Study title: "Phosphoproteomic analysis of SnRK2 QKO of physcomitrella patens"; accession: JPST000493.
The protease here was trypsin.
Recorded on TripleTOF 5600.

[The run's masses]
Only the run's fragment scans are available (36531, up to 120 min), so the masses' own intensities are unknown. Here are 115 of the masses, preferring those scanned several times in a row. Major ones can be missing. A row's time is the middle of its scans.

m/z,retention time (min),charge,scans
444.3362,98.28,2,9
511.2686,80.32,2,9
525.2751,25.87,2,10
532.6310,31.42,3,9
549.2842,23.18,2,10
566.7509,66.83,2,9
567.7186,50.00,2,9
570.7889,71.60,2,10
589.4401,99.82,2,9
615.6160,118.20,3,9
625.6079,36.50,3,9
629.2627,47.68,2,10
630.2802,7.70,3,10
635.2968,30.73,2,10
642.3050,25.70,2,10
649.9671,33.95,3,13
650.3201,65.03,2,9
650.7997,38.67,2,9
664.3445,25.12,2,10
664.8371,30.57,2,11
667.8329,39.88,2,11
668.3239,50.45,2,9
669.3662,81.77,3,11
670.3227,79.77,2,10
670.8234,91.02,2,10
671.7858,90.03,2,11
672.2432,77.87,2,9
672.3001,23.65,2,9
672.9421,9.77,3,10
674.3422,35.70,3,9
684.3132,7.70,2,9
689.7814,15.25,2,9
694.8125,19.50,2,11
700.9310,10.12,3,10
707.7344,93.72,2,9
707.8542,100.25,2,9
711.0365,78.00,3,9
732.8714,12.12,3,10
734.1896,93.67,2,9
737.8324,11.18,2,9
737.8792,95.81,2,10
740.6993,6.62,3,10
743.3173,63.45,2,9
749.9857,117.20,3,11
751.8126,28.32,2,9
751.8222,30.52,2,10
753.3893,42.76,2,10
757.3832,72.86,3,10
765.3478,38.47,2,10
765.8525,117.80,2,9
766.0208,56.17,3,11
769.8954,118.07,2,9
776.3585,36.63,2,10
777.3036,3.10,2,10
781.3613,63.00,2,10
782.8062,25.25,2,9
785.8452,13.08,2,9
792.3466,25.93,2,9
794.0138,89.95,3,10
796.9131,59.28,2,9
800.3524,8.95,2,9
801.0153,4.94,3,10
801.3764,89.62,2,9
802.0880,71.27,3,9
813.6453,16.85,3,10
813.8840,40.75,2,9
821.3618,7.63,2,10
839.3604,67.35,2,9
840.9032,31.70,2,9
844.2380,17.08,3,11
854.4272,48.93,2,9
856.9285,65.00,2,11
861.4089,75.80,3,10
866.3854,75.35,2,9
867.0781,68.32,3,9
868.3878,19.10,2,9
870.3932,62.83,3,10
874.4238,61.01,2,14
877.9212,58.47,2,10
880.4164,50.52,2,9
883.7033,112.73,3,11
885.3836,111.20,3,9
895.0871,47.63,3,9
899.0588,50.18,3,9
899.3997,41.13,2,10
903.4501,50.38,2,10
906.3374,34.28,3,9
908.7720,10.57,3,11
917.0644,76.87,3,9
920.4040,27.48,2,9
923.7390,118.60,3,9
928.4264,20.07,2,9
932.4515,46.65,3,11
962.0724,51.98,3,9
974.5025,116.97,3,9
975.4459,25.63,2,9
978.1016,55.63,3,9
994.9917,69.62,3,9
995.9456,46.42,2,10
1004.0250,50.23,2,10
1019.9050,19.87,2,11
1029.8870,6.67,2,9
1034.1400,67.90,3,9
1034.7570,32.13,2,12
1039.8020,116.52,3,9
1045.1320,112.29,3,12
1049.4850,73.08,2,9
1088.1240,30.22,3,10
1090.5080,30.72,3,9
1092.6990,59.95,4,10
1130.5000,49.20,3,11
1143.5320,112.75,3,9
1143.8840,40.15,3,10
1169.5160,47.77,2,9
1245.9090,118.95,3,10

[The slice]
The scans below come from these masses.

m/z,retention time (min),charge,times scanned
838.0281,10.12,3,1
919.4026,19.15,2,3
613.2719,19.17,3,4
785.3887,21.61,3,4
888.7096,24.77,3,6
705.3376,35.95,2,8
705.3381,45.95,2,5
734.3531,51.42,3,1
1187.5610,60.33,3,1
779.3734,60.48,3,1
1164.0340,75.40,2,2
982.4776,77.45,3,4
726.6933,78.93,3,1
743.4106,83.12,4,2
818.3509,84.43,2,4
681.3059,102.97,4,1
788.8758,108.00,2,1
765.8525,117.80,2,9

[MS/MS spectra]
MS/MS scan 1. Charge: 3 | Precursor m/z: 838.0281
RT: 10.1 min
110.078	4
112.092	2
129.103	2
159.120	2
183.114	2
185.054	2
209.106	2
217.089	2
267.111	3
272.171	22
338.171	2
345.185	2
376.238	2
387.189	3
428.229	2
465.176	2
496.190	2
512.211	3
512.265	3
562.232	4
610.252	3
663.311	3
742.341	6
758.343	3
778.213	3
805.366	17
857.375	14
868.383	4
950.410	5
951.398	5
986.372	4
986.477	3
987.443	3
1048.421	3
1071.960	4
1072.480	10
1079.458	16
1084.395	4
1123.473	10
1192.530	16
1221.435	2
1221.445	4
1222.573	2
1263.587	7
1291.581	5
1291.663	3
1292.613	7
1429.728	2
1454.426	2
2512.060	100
Annotation: y2 +PR 272.17; y4 +GS[Phospho] 496.19; y10 1084.40; y11 +H 1221.45; b5 663.31; b8 +GTE 950.41; b9 +E 1079.46; b10 +L 1192.53; y6-H3PO4 512.27; y8-H3PO4 742.34; y9-H3PO4 857.38; y11-H3PO4 1123.47; y11-H3PO4^2+ 562.23; b20-H3PO4^2+ 1071.96; p-H3PO4^3+ 805.37; p 2512.06; int. VEGT 387.19
First choice: YRDVEGTEELVHEDTEGGGS[Phospho]PR
Conf.: high

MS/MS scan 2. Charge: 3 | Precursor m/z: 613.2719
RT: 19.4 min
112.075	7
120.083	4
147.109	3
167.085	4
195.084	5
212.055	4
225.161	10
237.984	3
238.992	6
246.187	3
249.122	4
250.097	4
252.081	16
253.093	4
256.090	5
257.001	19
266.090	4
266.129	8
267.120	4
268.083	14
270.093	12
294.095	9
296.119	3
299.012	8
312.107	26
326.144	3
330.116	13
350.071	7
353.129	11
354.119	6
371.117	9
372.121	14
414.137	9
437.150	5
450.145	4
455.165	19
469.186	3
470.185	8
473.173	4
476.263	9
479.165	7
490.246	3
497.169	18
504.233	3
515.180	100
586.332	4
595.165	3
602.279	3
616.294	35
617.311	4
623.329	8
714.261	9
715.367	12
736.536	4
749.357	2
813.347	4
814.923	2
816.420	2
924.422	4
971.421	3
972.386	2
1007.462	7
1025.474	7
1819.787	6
Annotation: y4 490.25; y6 +GS[Phospho] 714.26; y7 +V 813.35; y9 +GT 971.42; b3 +GHA 266.13; b5 +PL 476.26; b6 +F 623.33; b9 +EDG 924.42; b10 +T 1025.47; y6-H3PO4 616.29; y7-H3PO4 715.37; y8-H3PO4 816.42; b10-H2O 1007.46; b10-H2O^2+ 504.23; imm(F) 120.08
First choice: GHAPLFEDGTVGS[Phospho]EDVK
Conf.: high

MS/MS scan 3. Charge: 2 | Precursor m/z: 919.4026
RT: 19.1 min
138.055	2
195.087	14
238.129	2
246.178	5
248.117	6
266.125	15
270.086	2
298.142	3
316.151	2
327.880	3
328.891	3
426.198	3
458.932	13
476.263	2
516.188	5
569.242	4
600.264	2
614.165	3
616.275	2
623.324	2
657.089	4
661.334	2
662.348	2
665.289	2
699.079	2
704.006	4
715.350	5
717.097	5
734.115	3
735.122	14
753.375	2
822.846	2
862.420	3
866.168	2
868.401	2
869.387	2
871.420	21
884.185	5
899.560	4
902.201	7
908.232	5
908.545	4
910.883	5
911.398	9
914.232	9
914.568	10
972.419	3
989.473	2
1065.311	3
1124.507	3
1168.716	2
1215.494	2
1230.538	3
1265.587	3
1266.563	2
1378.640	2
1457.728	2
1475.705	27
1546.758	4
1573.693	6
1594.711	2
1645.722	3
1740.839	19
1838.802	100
The same neutral mass as scan 2, in a different charge state and at about the same time. Shared peaks include scan 2's b3, b5 and b6.
Annotation: y2 +VK 246.18; y11 1215.49; b2 +GH 195.09; b3 +A 266.13; b5 +PL 476.26; b6 +F 623.32; y7-H3PO4 715.35; b3-H2O 248.12; a3 238.13; p-NH3^2+ 910.88
First choice: GHAPLFEDGTVGS[Phospho]EDVK
Conf.: medium
Runners-up: GHAPLFEDGT[Phospho]VGSEDVK, very low

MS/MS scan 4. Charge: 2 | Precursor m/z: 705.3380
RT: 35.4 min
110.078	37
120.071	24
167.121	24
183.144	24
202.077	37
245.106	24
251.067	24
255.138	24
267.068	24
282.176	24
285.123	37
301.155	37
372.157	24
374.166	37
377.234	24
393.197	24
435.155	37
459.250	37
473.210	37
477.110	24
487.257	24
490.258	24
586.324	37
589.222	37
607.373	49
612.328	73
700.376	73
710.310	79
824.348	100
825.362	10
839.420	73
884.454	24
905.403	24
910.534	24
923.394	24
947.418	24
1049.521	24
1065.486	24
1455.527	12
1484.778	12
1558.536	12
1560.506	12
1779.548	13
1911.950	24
Annotation: y6 710.31; y7 +N 824.35; b4 374.17; b5 +L 487.26; b6 +V 586.32; b7 +N 700.38; y3-H3PO4 301.16; y6-H3PO4 612.33; y8-H2O 905.40; b3-H2O 285.12
First choice: SSQALVNPITVS[Phospho]N
Conf.: fairly high

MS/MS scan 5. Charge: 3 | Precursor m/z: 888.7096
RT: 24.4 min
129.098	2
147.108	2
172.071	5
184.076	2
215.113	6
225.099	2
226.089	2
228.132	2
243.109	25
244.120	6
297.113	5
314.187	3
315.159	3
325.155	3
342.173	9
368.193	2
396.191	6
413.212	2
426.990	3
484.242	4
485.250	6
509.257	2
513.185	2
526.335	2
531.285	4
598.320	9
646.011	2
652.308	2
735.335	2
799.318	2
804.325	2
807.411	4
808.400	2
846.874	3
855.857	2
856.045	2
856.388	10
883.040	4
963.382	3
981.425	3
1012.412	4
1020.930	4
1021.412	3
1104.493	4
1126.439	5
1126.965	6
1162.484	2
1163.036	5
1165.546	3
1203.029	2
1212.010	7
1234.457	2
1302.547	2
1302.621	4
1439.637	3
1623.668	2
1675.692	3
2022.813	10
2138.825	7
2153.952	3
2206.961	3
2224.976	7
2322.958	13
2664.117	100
Annotation: y5 531.29; y7 +FE 807.41; y10 +GWD 1165.55; y12 +HH 1439.64; y17^2+ 1012.41; y18 +D 2138.83; y19^2+ +I 1126.44; y20 +A 2322.96; b2 +NG 172.07; b3 +A 243.11; b4 +V 342.17; b5 +A 413.21; y14-H2O 1623.67; y15-H3PO4^2+ 855.86; y18-H3PO4^2+ 1020.93; y19-H3PO4 2153.95; y20-H3PO4 2224.98; b3-H2O 225.10; b4-NH3 325.16; b5-NH3 396.19; a3 215.11; p-H3PO4^3+ 856.05; p-NH3^3+ 883.04; p 2664.12; int. GAV 228.13
First choice: NGAVAIDSQS[Phospho]SDHHGWDFEAQNAK
Conf.: low
Runners-up: NGAVAIDSQSS[Phospho]DHHGWDFEAQNAK, low; NGAVAIDS[Phospho]QSSDHHGWDFEAQNAK, very low

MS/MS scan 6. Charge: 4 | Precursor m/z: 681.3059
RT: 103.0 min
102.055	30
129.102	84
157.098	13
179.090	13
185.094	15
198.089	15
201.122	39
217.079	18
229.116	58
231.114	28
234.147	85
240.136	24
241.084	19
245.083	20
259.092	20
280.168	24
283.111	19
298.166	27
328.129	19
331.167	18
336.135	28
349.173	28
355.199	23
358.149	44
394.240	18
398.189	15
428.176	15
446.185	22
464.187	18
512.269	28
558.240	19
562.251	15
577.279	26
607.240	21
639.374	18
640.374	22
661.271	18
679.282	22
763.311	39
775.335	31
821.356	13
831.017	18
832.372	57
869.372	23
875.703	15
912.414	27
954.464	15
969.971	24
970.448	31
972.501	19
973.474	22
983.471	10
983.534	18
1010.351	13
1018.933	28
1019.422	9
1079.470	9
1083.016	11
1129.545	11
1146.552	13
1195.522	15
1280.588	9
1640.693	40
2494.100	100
Annotation: y2 +SK 234.15; y3 +D 349.17; y5 +ID 577.28; y12^2+ 763.31; y17^2+ 1018.93; y21 2494.10; b2 +VE 229.12; b5 +EAE 558.24; y1-H2O 129.10; y3-H2O 331.17; y4-H2O 446.19; y7-H3PO4 775.34; y8-H3PO4 912.41; y14-H3PO4^2+ 821.36; a2 201.12; int. EKP 355.20; int. PSIVD 512.27; imm(E) 102.06
First choice: VEEAEKPSIVDEEEKHS[Phospho]EIDDSK
Conf.: fairly high

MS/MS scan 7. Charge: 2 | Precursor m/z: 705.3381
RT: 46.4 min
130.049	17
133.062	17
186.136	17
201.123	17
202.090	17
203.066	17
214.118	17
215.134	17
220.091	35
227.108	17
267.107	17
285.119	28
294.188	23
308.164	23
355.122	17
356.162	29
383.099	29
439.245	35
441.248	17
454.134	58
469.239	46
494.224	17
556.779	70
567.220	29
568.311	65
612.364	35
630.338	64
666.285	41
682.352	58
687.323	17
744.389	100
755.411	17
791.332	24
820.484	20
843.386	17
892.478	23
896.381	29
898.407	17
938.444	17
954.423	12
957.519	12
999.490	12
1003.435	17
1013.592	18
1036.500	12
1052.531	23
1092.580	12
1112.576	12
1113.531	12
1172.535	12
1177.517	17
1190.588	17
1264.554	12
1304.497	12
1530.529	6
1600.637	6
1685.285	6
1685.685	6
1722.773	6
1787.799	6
Annotation: y1 +N 133.06; y2 +S 220.09; y6 630.34; y7 +N 744.39; b3 +SS[Phospho]Q 383.10; b4 +A 454.13; b5 +L 567.22; b6 +V 666.29; b11 1190.59; y2-NH3 203.07; b3-H3PO4 285.12; b4-H3PO4 356.16; b5-H3PO4 469.24; b6-H3PO4 568.31; b7-H3PO4 682.35; b9-H3PO4 892.48; int. TV 201.12; int. VN 214.12
First choice: SS[Phospho]QALVNPITVSN
Conf.: low
Runners-up: S[Phospho]SQALVNPITVSN, low

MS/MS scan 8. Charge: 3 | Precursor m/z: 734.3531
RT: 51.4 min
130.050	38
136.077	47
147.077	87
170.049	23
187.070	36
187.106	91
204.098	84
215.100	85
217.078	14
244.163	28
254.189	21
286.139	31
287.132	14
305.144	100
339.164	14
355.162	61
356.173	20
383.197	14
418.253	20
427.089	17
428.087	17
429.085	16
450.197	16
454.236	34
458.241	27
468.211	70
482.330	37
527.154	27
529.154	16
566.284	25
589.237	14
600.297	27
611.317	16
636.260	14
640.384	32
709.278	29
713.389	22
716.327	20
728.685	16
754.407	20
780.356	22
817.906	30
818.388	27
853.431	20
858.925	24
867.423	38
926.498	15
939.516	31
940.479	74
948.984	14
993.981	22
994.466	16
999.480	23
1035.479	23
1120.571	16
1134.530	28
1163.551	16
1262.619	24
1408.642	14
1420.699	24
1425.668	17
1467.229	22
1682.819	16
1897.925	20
Annotation: y1 +Q 147.08; y2 +G 204.10; y3 +T 305.14; y4 +Y 468.21; y19^2+ 993.98; b2 +DV 215.10; b3 +A 286.14; b6 +SVQ 600.30; b7 +L 713.39; b9 +NV 926.50; b11 +GH 1120.57; b16^2+ 817.91; b17^2+ +V 867.42; b19^2+ +YT 999.48; y1-NH3 130.05; y2-NH3 187.07; y3-H2O 287.13; y4-H2O 450.20; y18-H2O 1897.93; b4-H2O 355.16; b5-H2O 454.24; b17-NH3^2+ 858.93; a2 187.11; p-NH3^3+ 728.69; imm(Y) 136.08
First choice: DVASVQLNVGHVDENGVYTGQ
Conf.: high

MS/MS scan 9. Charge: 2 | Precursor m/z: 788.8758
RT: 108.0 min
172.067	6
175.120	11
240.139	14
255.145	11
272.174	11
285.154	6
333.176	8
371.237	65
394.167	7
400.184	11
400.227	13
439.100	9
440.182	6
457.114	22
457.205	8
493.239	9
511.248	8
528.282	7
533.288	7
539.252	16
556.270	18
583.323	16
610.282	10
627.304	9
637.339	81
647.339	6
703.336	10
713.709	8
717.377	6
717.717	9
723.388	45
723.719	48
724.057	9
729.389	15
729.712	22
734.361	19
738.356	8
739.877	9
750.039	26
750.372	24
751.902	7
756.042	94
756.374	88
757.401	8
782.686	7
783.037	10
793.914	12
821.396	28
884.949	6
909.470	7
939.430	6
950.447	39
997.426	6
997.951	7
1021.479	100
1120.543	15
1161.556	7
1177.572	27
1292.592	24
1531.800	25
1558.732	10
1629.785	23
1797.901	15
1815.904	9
Annotation: y3 +GEK 333.18; y5 +SL 533.29; y6 +N 647.34; y7 +S 734.36; y8 +S 821.40; y9 +E 950.45; y10 +A 1021.48; y10^2+ 511.25; y11 +V 1120.54; y12 +G 1177.57; y13 +D 1292.59; y14^2+ +L 703.34; b3 +GNL 285.15; b4 +D 400.18; b5 +G 457.21; b6 +V 556.27; b7 +A 627.30; b5-NH3 440.18; b6-NH3 539.25; b7-NH3 610.28; b8-H2O 738.36
First choice: GNLDGVAESSNSLGEK
Conf.: high

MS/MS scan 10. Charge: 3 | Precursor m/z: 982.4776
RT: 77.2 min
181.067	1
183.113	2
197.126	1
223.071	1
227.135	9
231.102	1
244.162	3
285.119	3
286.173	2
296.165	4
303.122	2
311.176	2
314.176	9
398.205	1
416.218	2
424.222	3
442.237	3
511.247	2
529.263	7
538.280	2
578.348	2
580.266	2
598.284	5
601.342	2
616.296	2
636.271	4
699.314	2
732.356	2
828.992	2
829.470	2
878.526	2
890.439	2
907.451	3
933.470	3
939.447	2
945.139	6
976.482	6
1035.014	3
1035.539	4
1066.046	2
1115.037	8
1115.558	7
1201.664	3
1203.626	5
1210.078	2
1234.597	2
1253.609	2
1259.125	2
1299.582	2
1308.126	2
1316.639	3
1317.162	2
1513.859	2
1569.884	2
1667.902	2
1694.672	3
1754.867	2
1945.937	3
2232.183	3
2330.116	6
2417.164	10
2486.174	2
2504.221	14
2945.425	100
Annotation: y2 +PK 244.16; y5 +PQS[Phospho] 636.27; y8 +LAR 976.48; y16 1754.87; y19^2+ +SQV 1035.01; y20^2+ +C[Carbamidomethyl] 1115.04; y21 +T 2330.12; y22 +S 2417.16; y23 +S 2504.22; y24^2+ +Q 1316.64; b2 +[Acetyl]-AL 227.14; b3 +S 314.18; b4 +Q 442.24; b5 +S 529.26; b6 +S 616.30; y8-H3PO4 878.53; y11-H3PO4 1201.66; y15-H3PO4 1569.88; y20-H3PO4^2+ 1066.05; y21-H3PO4 2232.18; y23-H2O 2486.17; y23-H3PO4^2+ 1203.63; y24-NH3^2+ 1308.13; b3-H2O 296.17; b4-H2O 424.22; b5-H2O 511.25; b6-H2O 598.28; b7-H2O 699.31; b24-H2O^2+ 1259.13; a3 286.17
First choice: [Acetyl]-ALSQSSTC[Carbamidomethyl]SQVSGLVVHADLARPQS[Phospho]PK
Conf.: high

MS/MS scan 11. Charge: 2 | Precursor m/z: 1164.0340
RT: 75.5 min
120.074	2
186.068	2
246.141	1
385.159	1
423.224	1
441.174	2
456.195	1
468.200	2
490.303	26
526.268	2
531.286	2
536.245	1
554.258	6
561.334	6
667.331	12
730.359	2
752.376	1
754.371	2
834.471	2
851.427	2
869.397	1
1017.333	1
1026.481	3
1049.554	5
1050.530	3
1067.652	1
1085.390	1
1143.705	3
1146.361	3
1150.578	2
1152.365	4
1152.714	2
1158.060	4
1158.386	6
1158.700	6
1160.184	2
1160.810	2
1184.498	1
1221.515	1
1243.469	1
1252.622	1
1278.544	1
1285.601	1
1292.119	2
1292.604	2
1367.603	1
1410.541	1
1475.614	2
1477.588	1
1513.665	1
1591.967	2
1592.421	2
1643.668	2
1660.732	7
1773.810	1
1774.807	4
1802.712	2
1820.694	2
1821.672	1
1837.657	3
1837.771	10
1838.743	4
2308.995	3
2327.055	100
Annotation: y4 490.30; y5 +A 561.33; y9 1049.55; y10 +T 1150.58; y15 1660.73; y16 +I 1773.81; b4 441.17; b5 +I 554.26; b6 +I 667.33; b7 +S 754.37; b10 +NAS 1026.48; b12 +C[Trioxidation]T 1278.54; b17 1837.77; b5-H2O 536.25; b14-H2O 1475.61; p 2327.06
First choice: HSDTIISNASC[Trioxidation]TTNC[Carbamidomethyl]LAPFVK
Conf.: low

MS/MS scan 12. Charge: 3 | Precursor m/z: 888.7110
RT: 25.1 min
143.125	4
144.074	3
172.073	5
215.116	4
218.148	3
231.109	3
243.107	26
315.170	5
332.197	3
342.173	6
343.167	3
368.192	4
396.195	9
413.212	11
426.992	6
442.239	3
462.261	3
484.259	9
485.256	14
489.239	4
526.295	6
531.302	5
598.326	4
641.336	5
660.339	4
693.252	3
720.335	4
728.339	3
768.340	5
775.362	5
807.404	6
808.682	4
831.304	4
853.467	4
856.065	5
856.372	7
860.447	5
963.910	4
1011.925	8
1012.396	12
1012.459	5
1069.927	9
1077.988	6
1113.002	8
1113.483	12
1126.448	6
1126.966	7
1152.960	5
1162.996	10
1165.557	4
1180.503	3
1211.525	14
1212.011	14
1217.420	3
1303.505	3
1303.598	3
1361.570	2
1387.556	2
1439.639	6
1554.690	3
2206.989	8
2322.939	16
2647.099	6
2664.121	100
Annotation: y2 +AK 218.15; y3 +N 332.20; y6 +EAQ 660.34; y7 +F 807.40; y12 1439.64; y12^2+ 720.34; y13 +D 1554.69; y17^2+ 1012.40; y18^2+ +D 1069.93; y19^2+ +I 1126.45; y20 +A 2322.94; y21^2+ +V 1211.53; b2 +NG 172.07; b3 +A 243.11; b4 +V 342.17; b5 +A 413.21; b6 +I 526.30; b7 +D 641.34; y3-NH3 315.17; y4-H2O 442.24; y15-NH3^2+ 856.37; y20-H3PO4^2+ 1113.00; y20-H2O^2+ 1152.96; b5-NH3 396.20; b11-H3PO4 1012.46; a2 144.07; a3 215.12; p-H3PO4^3+ 856.07; p 2664.12
First choice: NGAVAIDS[Phospho]QSSDHHGWDFEAQNAK
Conf.: low
Runners-up: NGAVAIDSQS[Phospho]SDHHGWDFEAQNAK, very low; NGAVAIDSQSS[Phospho]DHHGWDFEAQNAK, very low

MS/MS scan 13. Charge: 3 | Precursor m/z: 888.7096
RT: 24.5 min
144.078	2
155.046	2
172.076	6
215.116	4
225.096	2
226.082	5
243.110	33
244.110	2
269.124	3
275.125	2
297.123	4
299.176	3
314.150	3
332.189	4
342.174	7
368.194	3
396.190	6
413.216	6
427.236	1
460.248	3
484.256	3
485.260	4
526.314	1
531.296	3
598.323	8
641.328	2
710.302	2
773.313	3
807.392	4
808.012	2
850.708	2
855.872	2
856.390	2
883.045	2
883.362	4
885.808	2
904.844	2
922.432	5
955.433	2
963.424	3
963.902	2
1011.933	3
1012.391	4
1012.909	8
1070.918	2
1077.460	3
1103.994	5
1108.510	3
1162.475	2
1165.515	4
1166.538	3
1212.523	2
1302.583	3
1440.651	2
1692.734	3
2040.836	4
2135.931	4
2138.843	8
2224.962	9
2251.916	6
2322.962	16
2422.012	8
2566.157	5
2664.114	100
Annotation: y3 +NAK 332.19; y4 +Q 460.25; y5 +A 531.30; y7 +FE 807.39; y8 +D 922.43; y9 +W 1108.51; y10 +G 1165.52; y11 +H 1302.58; y15^2+ 904.84; y17^2+ +SQ 1012.39; y18 +D 2138.84; y19 +I 2251.92; y20 +A 2322.96; y21 +V 2422.01; y21^3+ 808.01; b3 +NGA 243.11; b4 +V 342.17; b5 +A 413.22; b7 +ID 641.33; y15-H3PO4^2+ 855.87; y17-H3PO4^2+ 963.42; y18-H3PO4 2040.84; y19-H3PO4^2+ 1077.46; y20-H3PO4 2224.96; b2-NH3 155.05; b3-H2O 225.10; b3-NH3 226.08; b5-NH3 396.19; a2 144.08; a3 215.12; p-NH3^3+ 883.05; p 2664.11; int. GW 244.11; int. HH 275.13
First choice: NGAVAIDSQS[Phospho]SDHHGWDFEAQNAK
Conf.: low
Runners-up: NGAVAIDSQSS[Phospho]DHHGWDFEAQNAK, low

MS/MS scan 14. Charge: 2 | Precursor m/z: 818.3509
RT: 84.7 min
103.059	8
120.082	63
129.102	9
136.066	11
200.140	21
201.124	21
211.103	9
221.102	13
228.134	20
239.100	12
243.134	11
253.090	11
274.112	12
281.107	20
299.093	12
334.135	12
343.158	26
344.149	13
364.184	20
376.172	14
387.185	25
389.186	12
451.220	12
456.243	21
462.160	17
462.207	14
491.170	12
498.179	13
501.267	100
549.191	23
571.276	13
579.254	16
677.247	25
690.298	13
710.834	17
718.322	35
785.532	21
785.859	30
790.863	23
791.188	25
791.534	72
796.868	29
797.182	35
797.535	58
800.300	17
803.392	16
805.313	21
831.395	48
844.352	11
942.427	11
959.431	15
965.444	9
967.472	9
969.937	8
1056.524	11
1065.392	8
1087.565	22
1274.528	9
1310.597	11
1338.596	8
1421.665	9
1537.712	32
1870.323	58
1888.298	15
Annotation: y3 +YT[Phospho]V 462.16; y4 +S 549.19; y5 +Q 677.25; y6 +Q 805.31; b2 +NL 228.13; b3 +D 343.16; b4 +I 456.24; b5 +D 571.28; b6 +M[Oxidation] 718.32; b7 +I 831.40; b8 +Q 959.43; y2-H3PO4 201.12; y3-H3PO4 364.18; y4-H3PO4 451.22; y8-H3PO4 967.47; y11-H3PO4 1310.60; b8-NH3 942.43; a2 200.14; a7 803.39; int. M[Oxidation]IQ 389.19
First choice: NLDIDM[Oxidation]IQQSYT[Phospho]V
Conf.: fairly high

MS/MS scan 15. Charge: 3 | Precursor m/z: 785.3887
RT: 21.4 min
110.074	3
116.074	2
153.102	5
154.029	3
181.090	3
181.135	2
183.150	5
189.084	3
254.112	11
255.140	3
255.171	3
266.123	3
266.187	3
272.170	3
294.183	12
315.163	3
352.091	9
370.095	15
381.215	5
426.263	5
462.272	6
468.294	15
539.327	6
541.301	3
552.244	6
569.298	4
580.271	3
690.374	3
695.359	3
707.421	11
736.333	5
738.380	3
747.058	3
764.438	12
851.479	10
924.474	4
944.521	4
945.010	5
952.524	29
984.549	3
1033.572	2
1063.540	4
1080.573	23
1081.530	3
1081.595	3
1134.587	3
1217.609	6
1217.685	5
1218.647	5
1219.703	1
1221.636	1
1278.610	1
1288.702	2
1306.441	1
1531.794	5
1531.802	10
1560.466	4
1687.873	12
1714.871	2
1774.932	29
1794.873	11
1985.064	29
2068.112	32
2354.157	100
Annotation: y2 +PR 272.17; y4 +PV 468.29; y5 +A 539.33; y7 +PA 707.42; y8 +G 764.44; y9 +S 851.48; y10 +T 952.52; y11 +Q 1080.57; y15 1531.79; y17 +GV 1687.87; y18 +S 1774.93; y19^2+ +I 944.52; y20 +P 1985.06; b2 +ST 189.08; b3 +T[Phospho] 370.10; y2-NH3 255.14; y11-NH3 1063.54; y21-H3PO4 2068.11; b3-H2O 352.09; b6-H3PO4 569.30; b22-H2O^2+ 1081.53; p 2354.16; int. HQ 266.12; int. SNL 315.16; imm(H) 110.07
First choice: STT[Phospho]PISGVSNLHQTSGPAAPVPR
Conf.: medium
Runners-up: S[Phospho]TTPISGVSNLHQTSGPAAPVPR, very low

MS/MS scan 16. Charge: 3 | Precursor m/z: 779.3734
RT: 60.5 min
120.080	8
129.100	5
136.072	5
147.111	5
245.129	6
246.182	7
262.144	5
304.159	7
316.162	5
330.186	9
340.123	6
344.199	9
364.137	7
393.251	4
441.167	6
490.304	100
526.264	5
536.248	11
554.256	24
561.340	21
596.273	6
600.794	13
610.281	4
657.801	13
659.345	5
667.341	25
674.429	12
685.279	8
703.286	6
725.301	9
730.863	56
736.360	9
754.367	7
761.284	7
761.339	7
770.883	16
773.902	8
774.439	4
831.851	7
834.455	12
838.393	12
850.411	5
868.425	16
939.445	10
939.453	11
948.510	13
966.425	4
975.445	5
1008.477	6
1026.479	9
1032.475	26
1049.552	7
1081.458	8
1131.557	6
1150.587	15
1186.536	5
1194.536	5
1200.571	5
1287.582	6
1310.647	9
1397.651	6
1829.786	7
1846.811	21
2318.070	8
Annotation: y1 +K 147.11; y2 +V 246.18; y3 +F 393.25; y4 +P 490.30; y5 +A 561.34; y6 +L 674.43; y7 +C[Carbamidomethyl] 834.46; y8 +N 948.51; y9 +T 1049.55; y10 +T 1150.59; y11 +C[Carbamidomethyl] 1310.65; y12 +S 1397.65; b3 +HSD 340.12; b4 +T 441.17; b5 +I 554.26; b6 +I 667.34; b7 +S 754.37; b8 +N 868.43; b9 +A 939.45; b10 +S 1026.48; b11 +C[Carbamidomethyl] 1186.54; b12 +T 1287.58; b15^2+ +TNC[Carbamidomethyl] 831.85; b17 +LA 1846.81; b5-H2O 536.25; b7-H2O 736.36; b8-H2O 850.41; b10-H2O 1008.48; b17-NH3 1829.79; a5 526.26; int. PF 245.13; int. PFV 344.20; imm(F) 120.08
First choice: HSDTIISNASC[Carbamidomethyl]TTNC[Carbamidomethyl]LAPFVK
Conf.: high

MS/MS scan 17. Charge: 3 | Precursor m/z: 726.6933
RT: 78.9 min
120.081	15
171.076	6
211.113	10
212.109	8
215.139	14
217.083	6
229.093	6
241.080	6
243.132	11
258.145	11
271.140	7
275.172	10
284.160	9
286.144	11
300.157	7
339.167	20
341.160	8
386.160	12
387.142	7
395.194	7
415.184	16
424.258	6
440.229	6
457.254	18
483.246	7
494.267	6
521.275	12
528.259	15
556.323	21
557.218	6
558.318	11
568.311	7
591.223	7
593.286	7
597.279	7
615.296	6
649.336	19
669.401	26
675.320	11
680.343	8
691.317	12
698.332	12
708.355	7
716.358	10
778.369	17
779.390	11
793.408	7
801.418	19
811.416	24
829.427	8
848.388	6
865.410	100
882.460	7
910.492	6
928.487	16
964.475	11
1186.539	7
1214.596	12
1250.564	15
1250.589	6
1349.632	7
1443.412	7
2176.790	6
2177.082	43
Annotation: y2 +QK 275.17; y4 +M[Oxidation]V 521.28; y5 +Q 649.34; y6 +E 778.37; y7 +S 865.41; y8 +V 964.48; y10^2+ +ND 597.28; y11 +G 1250.56; y12 +V 1349.63; y12^2+ 675.32; y16^2+ 882.46; b3 +DGI 286.14; b4 +E 415.18; b5 +L 528.26; b6 +S 615.30; b7 +T 716.36; b8 +I 829.43; b9 +V 928.49; b12 +GND 1214.60; y7-NH3 848.39; b7-H2O 698.33; b8-H2O 811.42; b9-H2O 910.49; a3 258.15; int. TI 215.14; int. SE 217.08; int. IE 243.13; int. VGN 271.14; int. GIE 300.16
First choice: DGIELSTIVGNDVSEQM[Oxidation]VQK
Conf.: high

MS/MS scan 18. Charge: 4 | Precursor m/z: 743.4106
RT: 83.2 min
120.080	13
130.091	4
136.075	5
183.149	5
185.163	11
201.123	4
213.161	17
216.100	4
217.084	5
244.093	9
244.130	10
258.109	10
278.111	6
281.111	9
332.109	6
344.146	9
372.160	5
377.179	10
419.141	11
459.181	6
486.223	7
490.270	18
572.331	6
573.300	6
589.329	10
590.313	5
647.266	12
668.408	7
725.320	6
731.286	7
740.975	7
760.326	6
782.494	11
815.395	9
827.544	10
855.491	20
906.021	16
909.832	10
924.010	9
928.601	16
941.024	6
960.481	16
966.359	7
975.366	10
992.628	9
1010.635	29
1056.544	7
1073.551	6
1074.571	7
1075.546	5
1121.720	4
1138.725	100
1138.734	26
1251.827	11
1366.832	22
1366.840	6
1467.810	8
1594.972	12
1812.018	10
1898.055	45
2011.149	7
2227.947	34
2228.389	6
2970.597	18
Annotation: y7 827.54; y8 +T 928.60; y10 +PL 1138.73; y11 +I 1251.83; y12 +D 1366.84; y14 +DI 1594.97; y15^2+ +D 855.49; y16^2+ +T 906.02; y17 +S 1898.06; y18 +I 2011.15; b2 +VL 213.16; b4 +YN 490.27; b5 +V 589.33; b8 +NEQ 960.48; b9 +I 1073.55; y10-NH3 1121.72; y17-NH3^2+ 941.02; b7-NH3 815.40; b9-NH3 1056.54; a2 185.16; int. TDD 332.11; int. DDI 344.15; int. STDD 419.14; int. PLTTVR 668.41; imm(Y) 136.08
First choice: VLYNVNEQISTDDIDIPLTTVRPVKK
Conf.: high

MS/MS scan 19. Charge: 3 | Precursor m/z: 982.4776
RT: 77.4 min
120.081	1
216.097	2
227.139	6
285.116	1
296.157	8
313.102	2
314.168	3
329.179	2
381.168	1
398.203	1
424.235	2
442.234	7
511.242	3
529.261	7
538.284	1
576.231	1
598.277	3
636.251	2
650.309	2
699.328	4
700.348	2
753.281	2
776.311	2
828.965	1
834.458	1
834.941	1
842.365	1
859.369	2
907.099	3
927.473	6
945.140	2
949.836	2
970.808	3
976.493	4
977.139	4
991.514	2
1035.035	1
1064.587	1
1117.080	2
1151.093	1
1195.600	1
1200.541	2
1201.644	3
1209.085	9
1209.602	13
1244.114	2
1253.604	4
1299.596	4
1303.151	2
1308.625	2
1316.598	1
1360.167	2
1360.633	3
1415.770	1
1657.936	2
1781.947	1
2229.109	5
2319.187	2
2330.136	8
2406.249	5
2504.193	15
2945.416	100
Same precursor as scan 10 and at about the same time. Recurring here: that scan's b2, b3, b4, b5, y8, y19^2+, y21 and y23.
Annotation: y8 976.49; y11 +HAD 1299.60; y11^2+ 650.31; y17^2+ 927.47; y18^2+ +Q 991.51; y19^2+ +S 1035.04; y20 +C[Carbamidomethyl] 2229.11; y21 +T 2330.14; y22^2+ +S 1209.09; y23 +S 2504.19; y25^2+ +SQ 1360.17; y25^3+ 907.10; b2 +[Acetyl]-AL 227.14; b3 +S 314.17; b4 +Q 442.23; b5 +S 529.26; y10-H3PO4 1064.59; y11-H3PO4 1201.64; y16-H3PO4^2+ 828.97; y22-H3PO4 2319.19; y23-H3PO4 2406.25; b3-H2O 296.16; b5-H2O 511.24; b6-H2O 598.28; b7-H2O 699.33; b8-H2O 859.37; b23-NH3^2+ 1195.60; p-H3PO4^3+ 949.84; p 2945.42; int. LSQ 329.18
First choice: [Acetyl]-ALSQSSTC[Carbamidomethyl]SQVSGLVVHADLARPQS[Phospho]PK
Conf.: high

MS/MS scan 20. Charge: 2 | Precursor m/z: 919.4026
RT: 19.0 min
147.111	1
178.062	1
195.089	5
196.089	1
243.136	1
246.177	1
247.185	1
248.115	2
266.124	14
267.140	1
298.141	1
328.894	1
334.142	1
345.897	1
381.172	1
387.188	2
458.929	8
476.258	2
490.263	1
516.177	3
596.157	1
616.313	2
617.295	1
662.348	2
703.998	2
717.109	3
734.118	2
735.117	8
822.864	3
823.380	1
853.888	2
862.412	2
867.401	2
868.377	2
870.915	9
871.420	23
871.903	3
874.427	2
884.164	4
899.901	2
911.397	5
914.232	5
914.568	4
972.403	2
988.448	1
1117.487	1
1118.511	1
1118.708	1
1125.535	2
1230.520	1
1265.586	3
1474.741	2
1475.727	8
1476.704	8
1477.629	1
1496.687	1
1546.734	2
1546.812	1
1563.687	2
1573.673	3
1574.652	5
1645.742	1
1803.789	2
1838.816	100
Annotation: y1 +K 147.11; y2 +V 246.18; b2 +GH 195.09; b3 +A 266.12; b5 +PL 476.26; b8 +FED 867.40; b14 1477.63; y10-H3PO4 988.45; y11-H3PO4 1117.49; b3-H2O 248.12
First choice: GHAPLFEDGTVGS[Phospho]EDVK
Conf.: low
Runners-up: GHAPLFEDGT[Phospho]VGSEDVK, low

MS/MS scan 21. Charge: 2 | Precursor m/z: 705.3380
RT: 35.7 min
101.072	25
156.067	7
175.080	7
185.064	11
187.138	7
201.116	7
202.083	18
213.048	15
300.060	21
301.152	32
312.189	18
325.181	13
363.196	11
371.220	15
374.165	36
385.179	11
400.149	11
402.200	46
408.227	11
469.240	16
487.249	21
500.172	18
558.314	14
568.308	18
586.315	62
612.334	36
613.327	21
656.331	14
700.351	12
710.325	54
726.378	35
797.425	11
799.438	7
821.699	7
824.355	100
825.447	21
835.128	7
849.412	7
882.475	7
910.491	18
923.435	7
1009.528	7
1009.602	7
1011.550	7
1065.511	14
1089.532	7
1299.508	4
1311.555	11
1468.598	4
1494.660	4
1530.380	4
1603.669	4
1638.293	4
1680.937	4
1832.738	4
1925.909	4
The same precursor as scan 4 and at about the same time. The peaks in common include scan 4's b4, b5, b6, y6 and y7.
Annotation: y2 +S[Phospho]N 300.06; y4 +TV 500.17; y6 +PI 710.33; y7 +N 824.36; y8 +V 923.44; b4 374.17; b5 +L 487.25; b6 +V 586.32; b7 +N 700.35; b8 +P 797.43; b9 +I 910.49; b10 +T 1011.55; y2-H3PO4 202.08; y3-H3PO4 301.15; y4-H3PO4 402.20; y6-H3PO4 612.33; y7-H3PO4 726.38; y8-H3PO4 825.45; y10-H2O 1089.53; b5-H2O 469.24; b6-H2O 568.31; int. PIT 312.19; imm(Q) 101.07
First choice: SSQALVNPITVS[Phospho]N
Conf.: high

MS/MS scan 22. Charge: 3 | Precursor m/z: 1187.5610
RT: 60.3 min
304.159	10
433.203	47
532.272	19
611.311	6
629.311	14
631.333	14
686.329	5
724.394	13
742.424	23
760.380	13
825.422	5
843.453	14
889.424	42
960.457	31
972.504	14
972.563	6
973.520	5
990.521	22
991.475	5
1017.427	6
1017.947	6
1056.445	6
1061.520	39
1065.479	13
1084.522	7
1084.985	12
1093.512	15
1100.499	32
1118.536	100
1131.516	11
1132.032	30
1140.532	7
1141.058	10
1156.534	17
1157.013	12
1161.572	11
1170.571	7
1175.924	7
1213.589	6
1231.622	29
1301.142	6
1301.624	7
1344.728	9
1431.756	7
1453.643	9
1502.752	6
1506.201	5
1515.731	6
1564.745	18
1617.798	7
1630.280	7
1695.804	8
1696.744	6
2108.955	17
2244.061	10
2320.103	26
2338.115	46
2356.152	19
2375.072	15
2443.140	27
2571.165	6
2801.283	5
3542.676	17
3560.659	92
Annotation: y2 +ER 304.16; y3 +E 433.20; y4 +V 532.27; y5 +V 631.33; y6 +E 760.38; y7 +E 889.42; y8 +A 960.46; y9 +T 1061.52; y10 +G 1118.54; y11 +L 1231.62; y13 +SL 1431.76; y14 +A 1502.75; y15 +D 1617.80; y24 2571.17; b8 742.42; b9 +T 843.45; b10 +F 990.52; b24 2443.14; b28 2801.28; y11-H2O 1213.59; b7-H2O 611.31; b8-H2O 724.39; b10-H2O 972.50; p 3560.66
First choice: ATGATQVLTFADM[Oxidation]EGGETFDASLLGTAEEVVEER
Conf.: fairly high

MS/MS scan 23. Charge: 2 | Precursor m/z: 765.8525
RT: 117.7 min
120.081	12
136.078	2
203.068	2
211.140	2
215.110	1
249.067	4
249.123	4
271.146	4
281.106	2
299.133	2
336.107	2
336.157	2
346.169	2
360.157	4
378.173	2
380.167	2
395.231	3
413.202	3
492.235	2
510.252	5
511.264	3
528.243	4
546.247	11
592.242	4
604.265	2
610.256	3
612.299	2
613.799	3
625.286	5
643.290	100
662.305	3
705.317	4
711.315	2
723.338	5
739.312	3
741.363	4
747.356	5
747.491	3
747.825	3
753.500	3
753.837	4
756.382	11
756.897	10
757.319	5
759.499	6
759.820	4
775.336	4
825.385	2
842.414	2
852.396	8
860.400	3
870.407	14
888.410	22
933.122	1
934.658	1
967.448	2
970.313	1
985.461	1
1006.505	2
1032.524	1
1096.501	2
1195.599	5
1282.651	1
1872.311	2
Annotation: none made
First choice: unassigned

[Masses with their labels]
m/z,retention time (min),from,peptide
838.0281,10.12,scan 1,YRDVEGTEELVHEDTEGGGS[Phospho]PR
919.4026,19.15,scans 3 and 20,GHAPLFEDGTVGS[Phospho]EDVK (site uncertain)
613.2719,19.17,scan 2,GHAPLFEDGTVGS[Phospho]EDVK
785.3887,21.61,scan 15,STT[Phospho]PISGVSNLHQTSGPAAPVPR (site uncertain)
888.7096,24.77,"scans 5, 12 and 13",NGAVAIDSQS[Phospho]SDHHGWDFEAQNAK (site uncertain)
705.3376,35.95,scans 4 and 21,SSQALVNPITVS[Phospho]N
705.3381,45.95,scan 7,SS[Phospho]QALVNPITVSN (site uncertain)
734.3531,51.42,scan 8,DVASVQLNVGHVDENGVYTGQ
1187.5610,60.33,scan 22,ATGATQVLTFADM[Oxidation]EGGETFDASLLGTAEEVVEER
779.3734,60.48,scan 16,HSDTIISNASC[Carbamidomethyl]TTNC[Carbamidomethyl]LAPFVK
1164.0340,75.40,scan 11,HSDTIISNASC[Trioxidation]TTNC[Carbamidomethyl]LAPFVK (only a guess)
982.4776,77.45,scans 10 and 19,[Acetyl]-ALSQSSTC[Carbamidomethyl]SQVSGLVVHADLARPQS[Phospho]PK
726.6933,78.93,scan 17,DGIELSTIVGNDVSEQM[Oxidation]VQK
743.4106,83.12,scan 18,VLYNVNEQISTDDIDIPLTTVRPVKK
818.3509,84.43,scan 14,NLDIDM[Oxidation]IQQSYT[Phospho]V
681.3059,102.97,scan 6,VEEAEKPSIVDEEEKHS[Phospho]EIDDSK
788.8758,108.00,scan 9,GNLDGVAESSNSLGEK
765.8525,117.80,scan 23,unassigned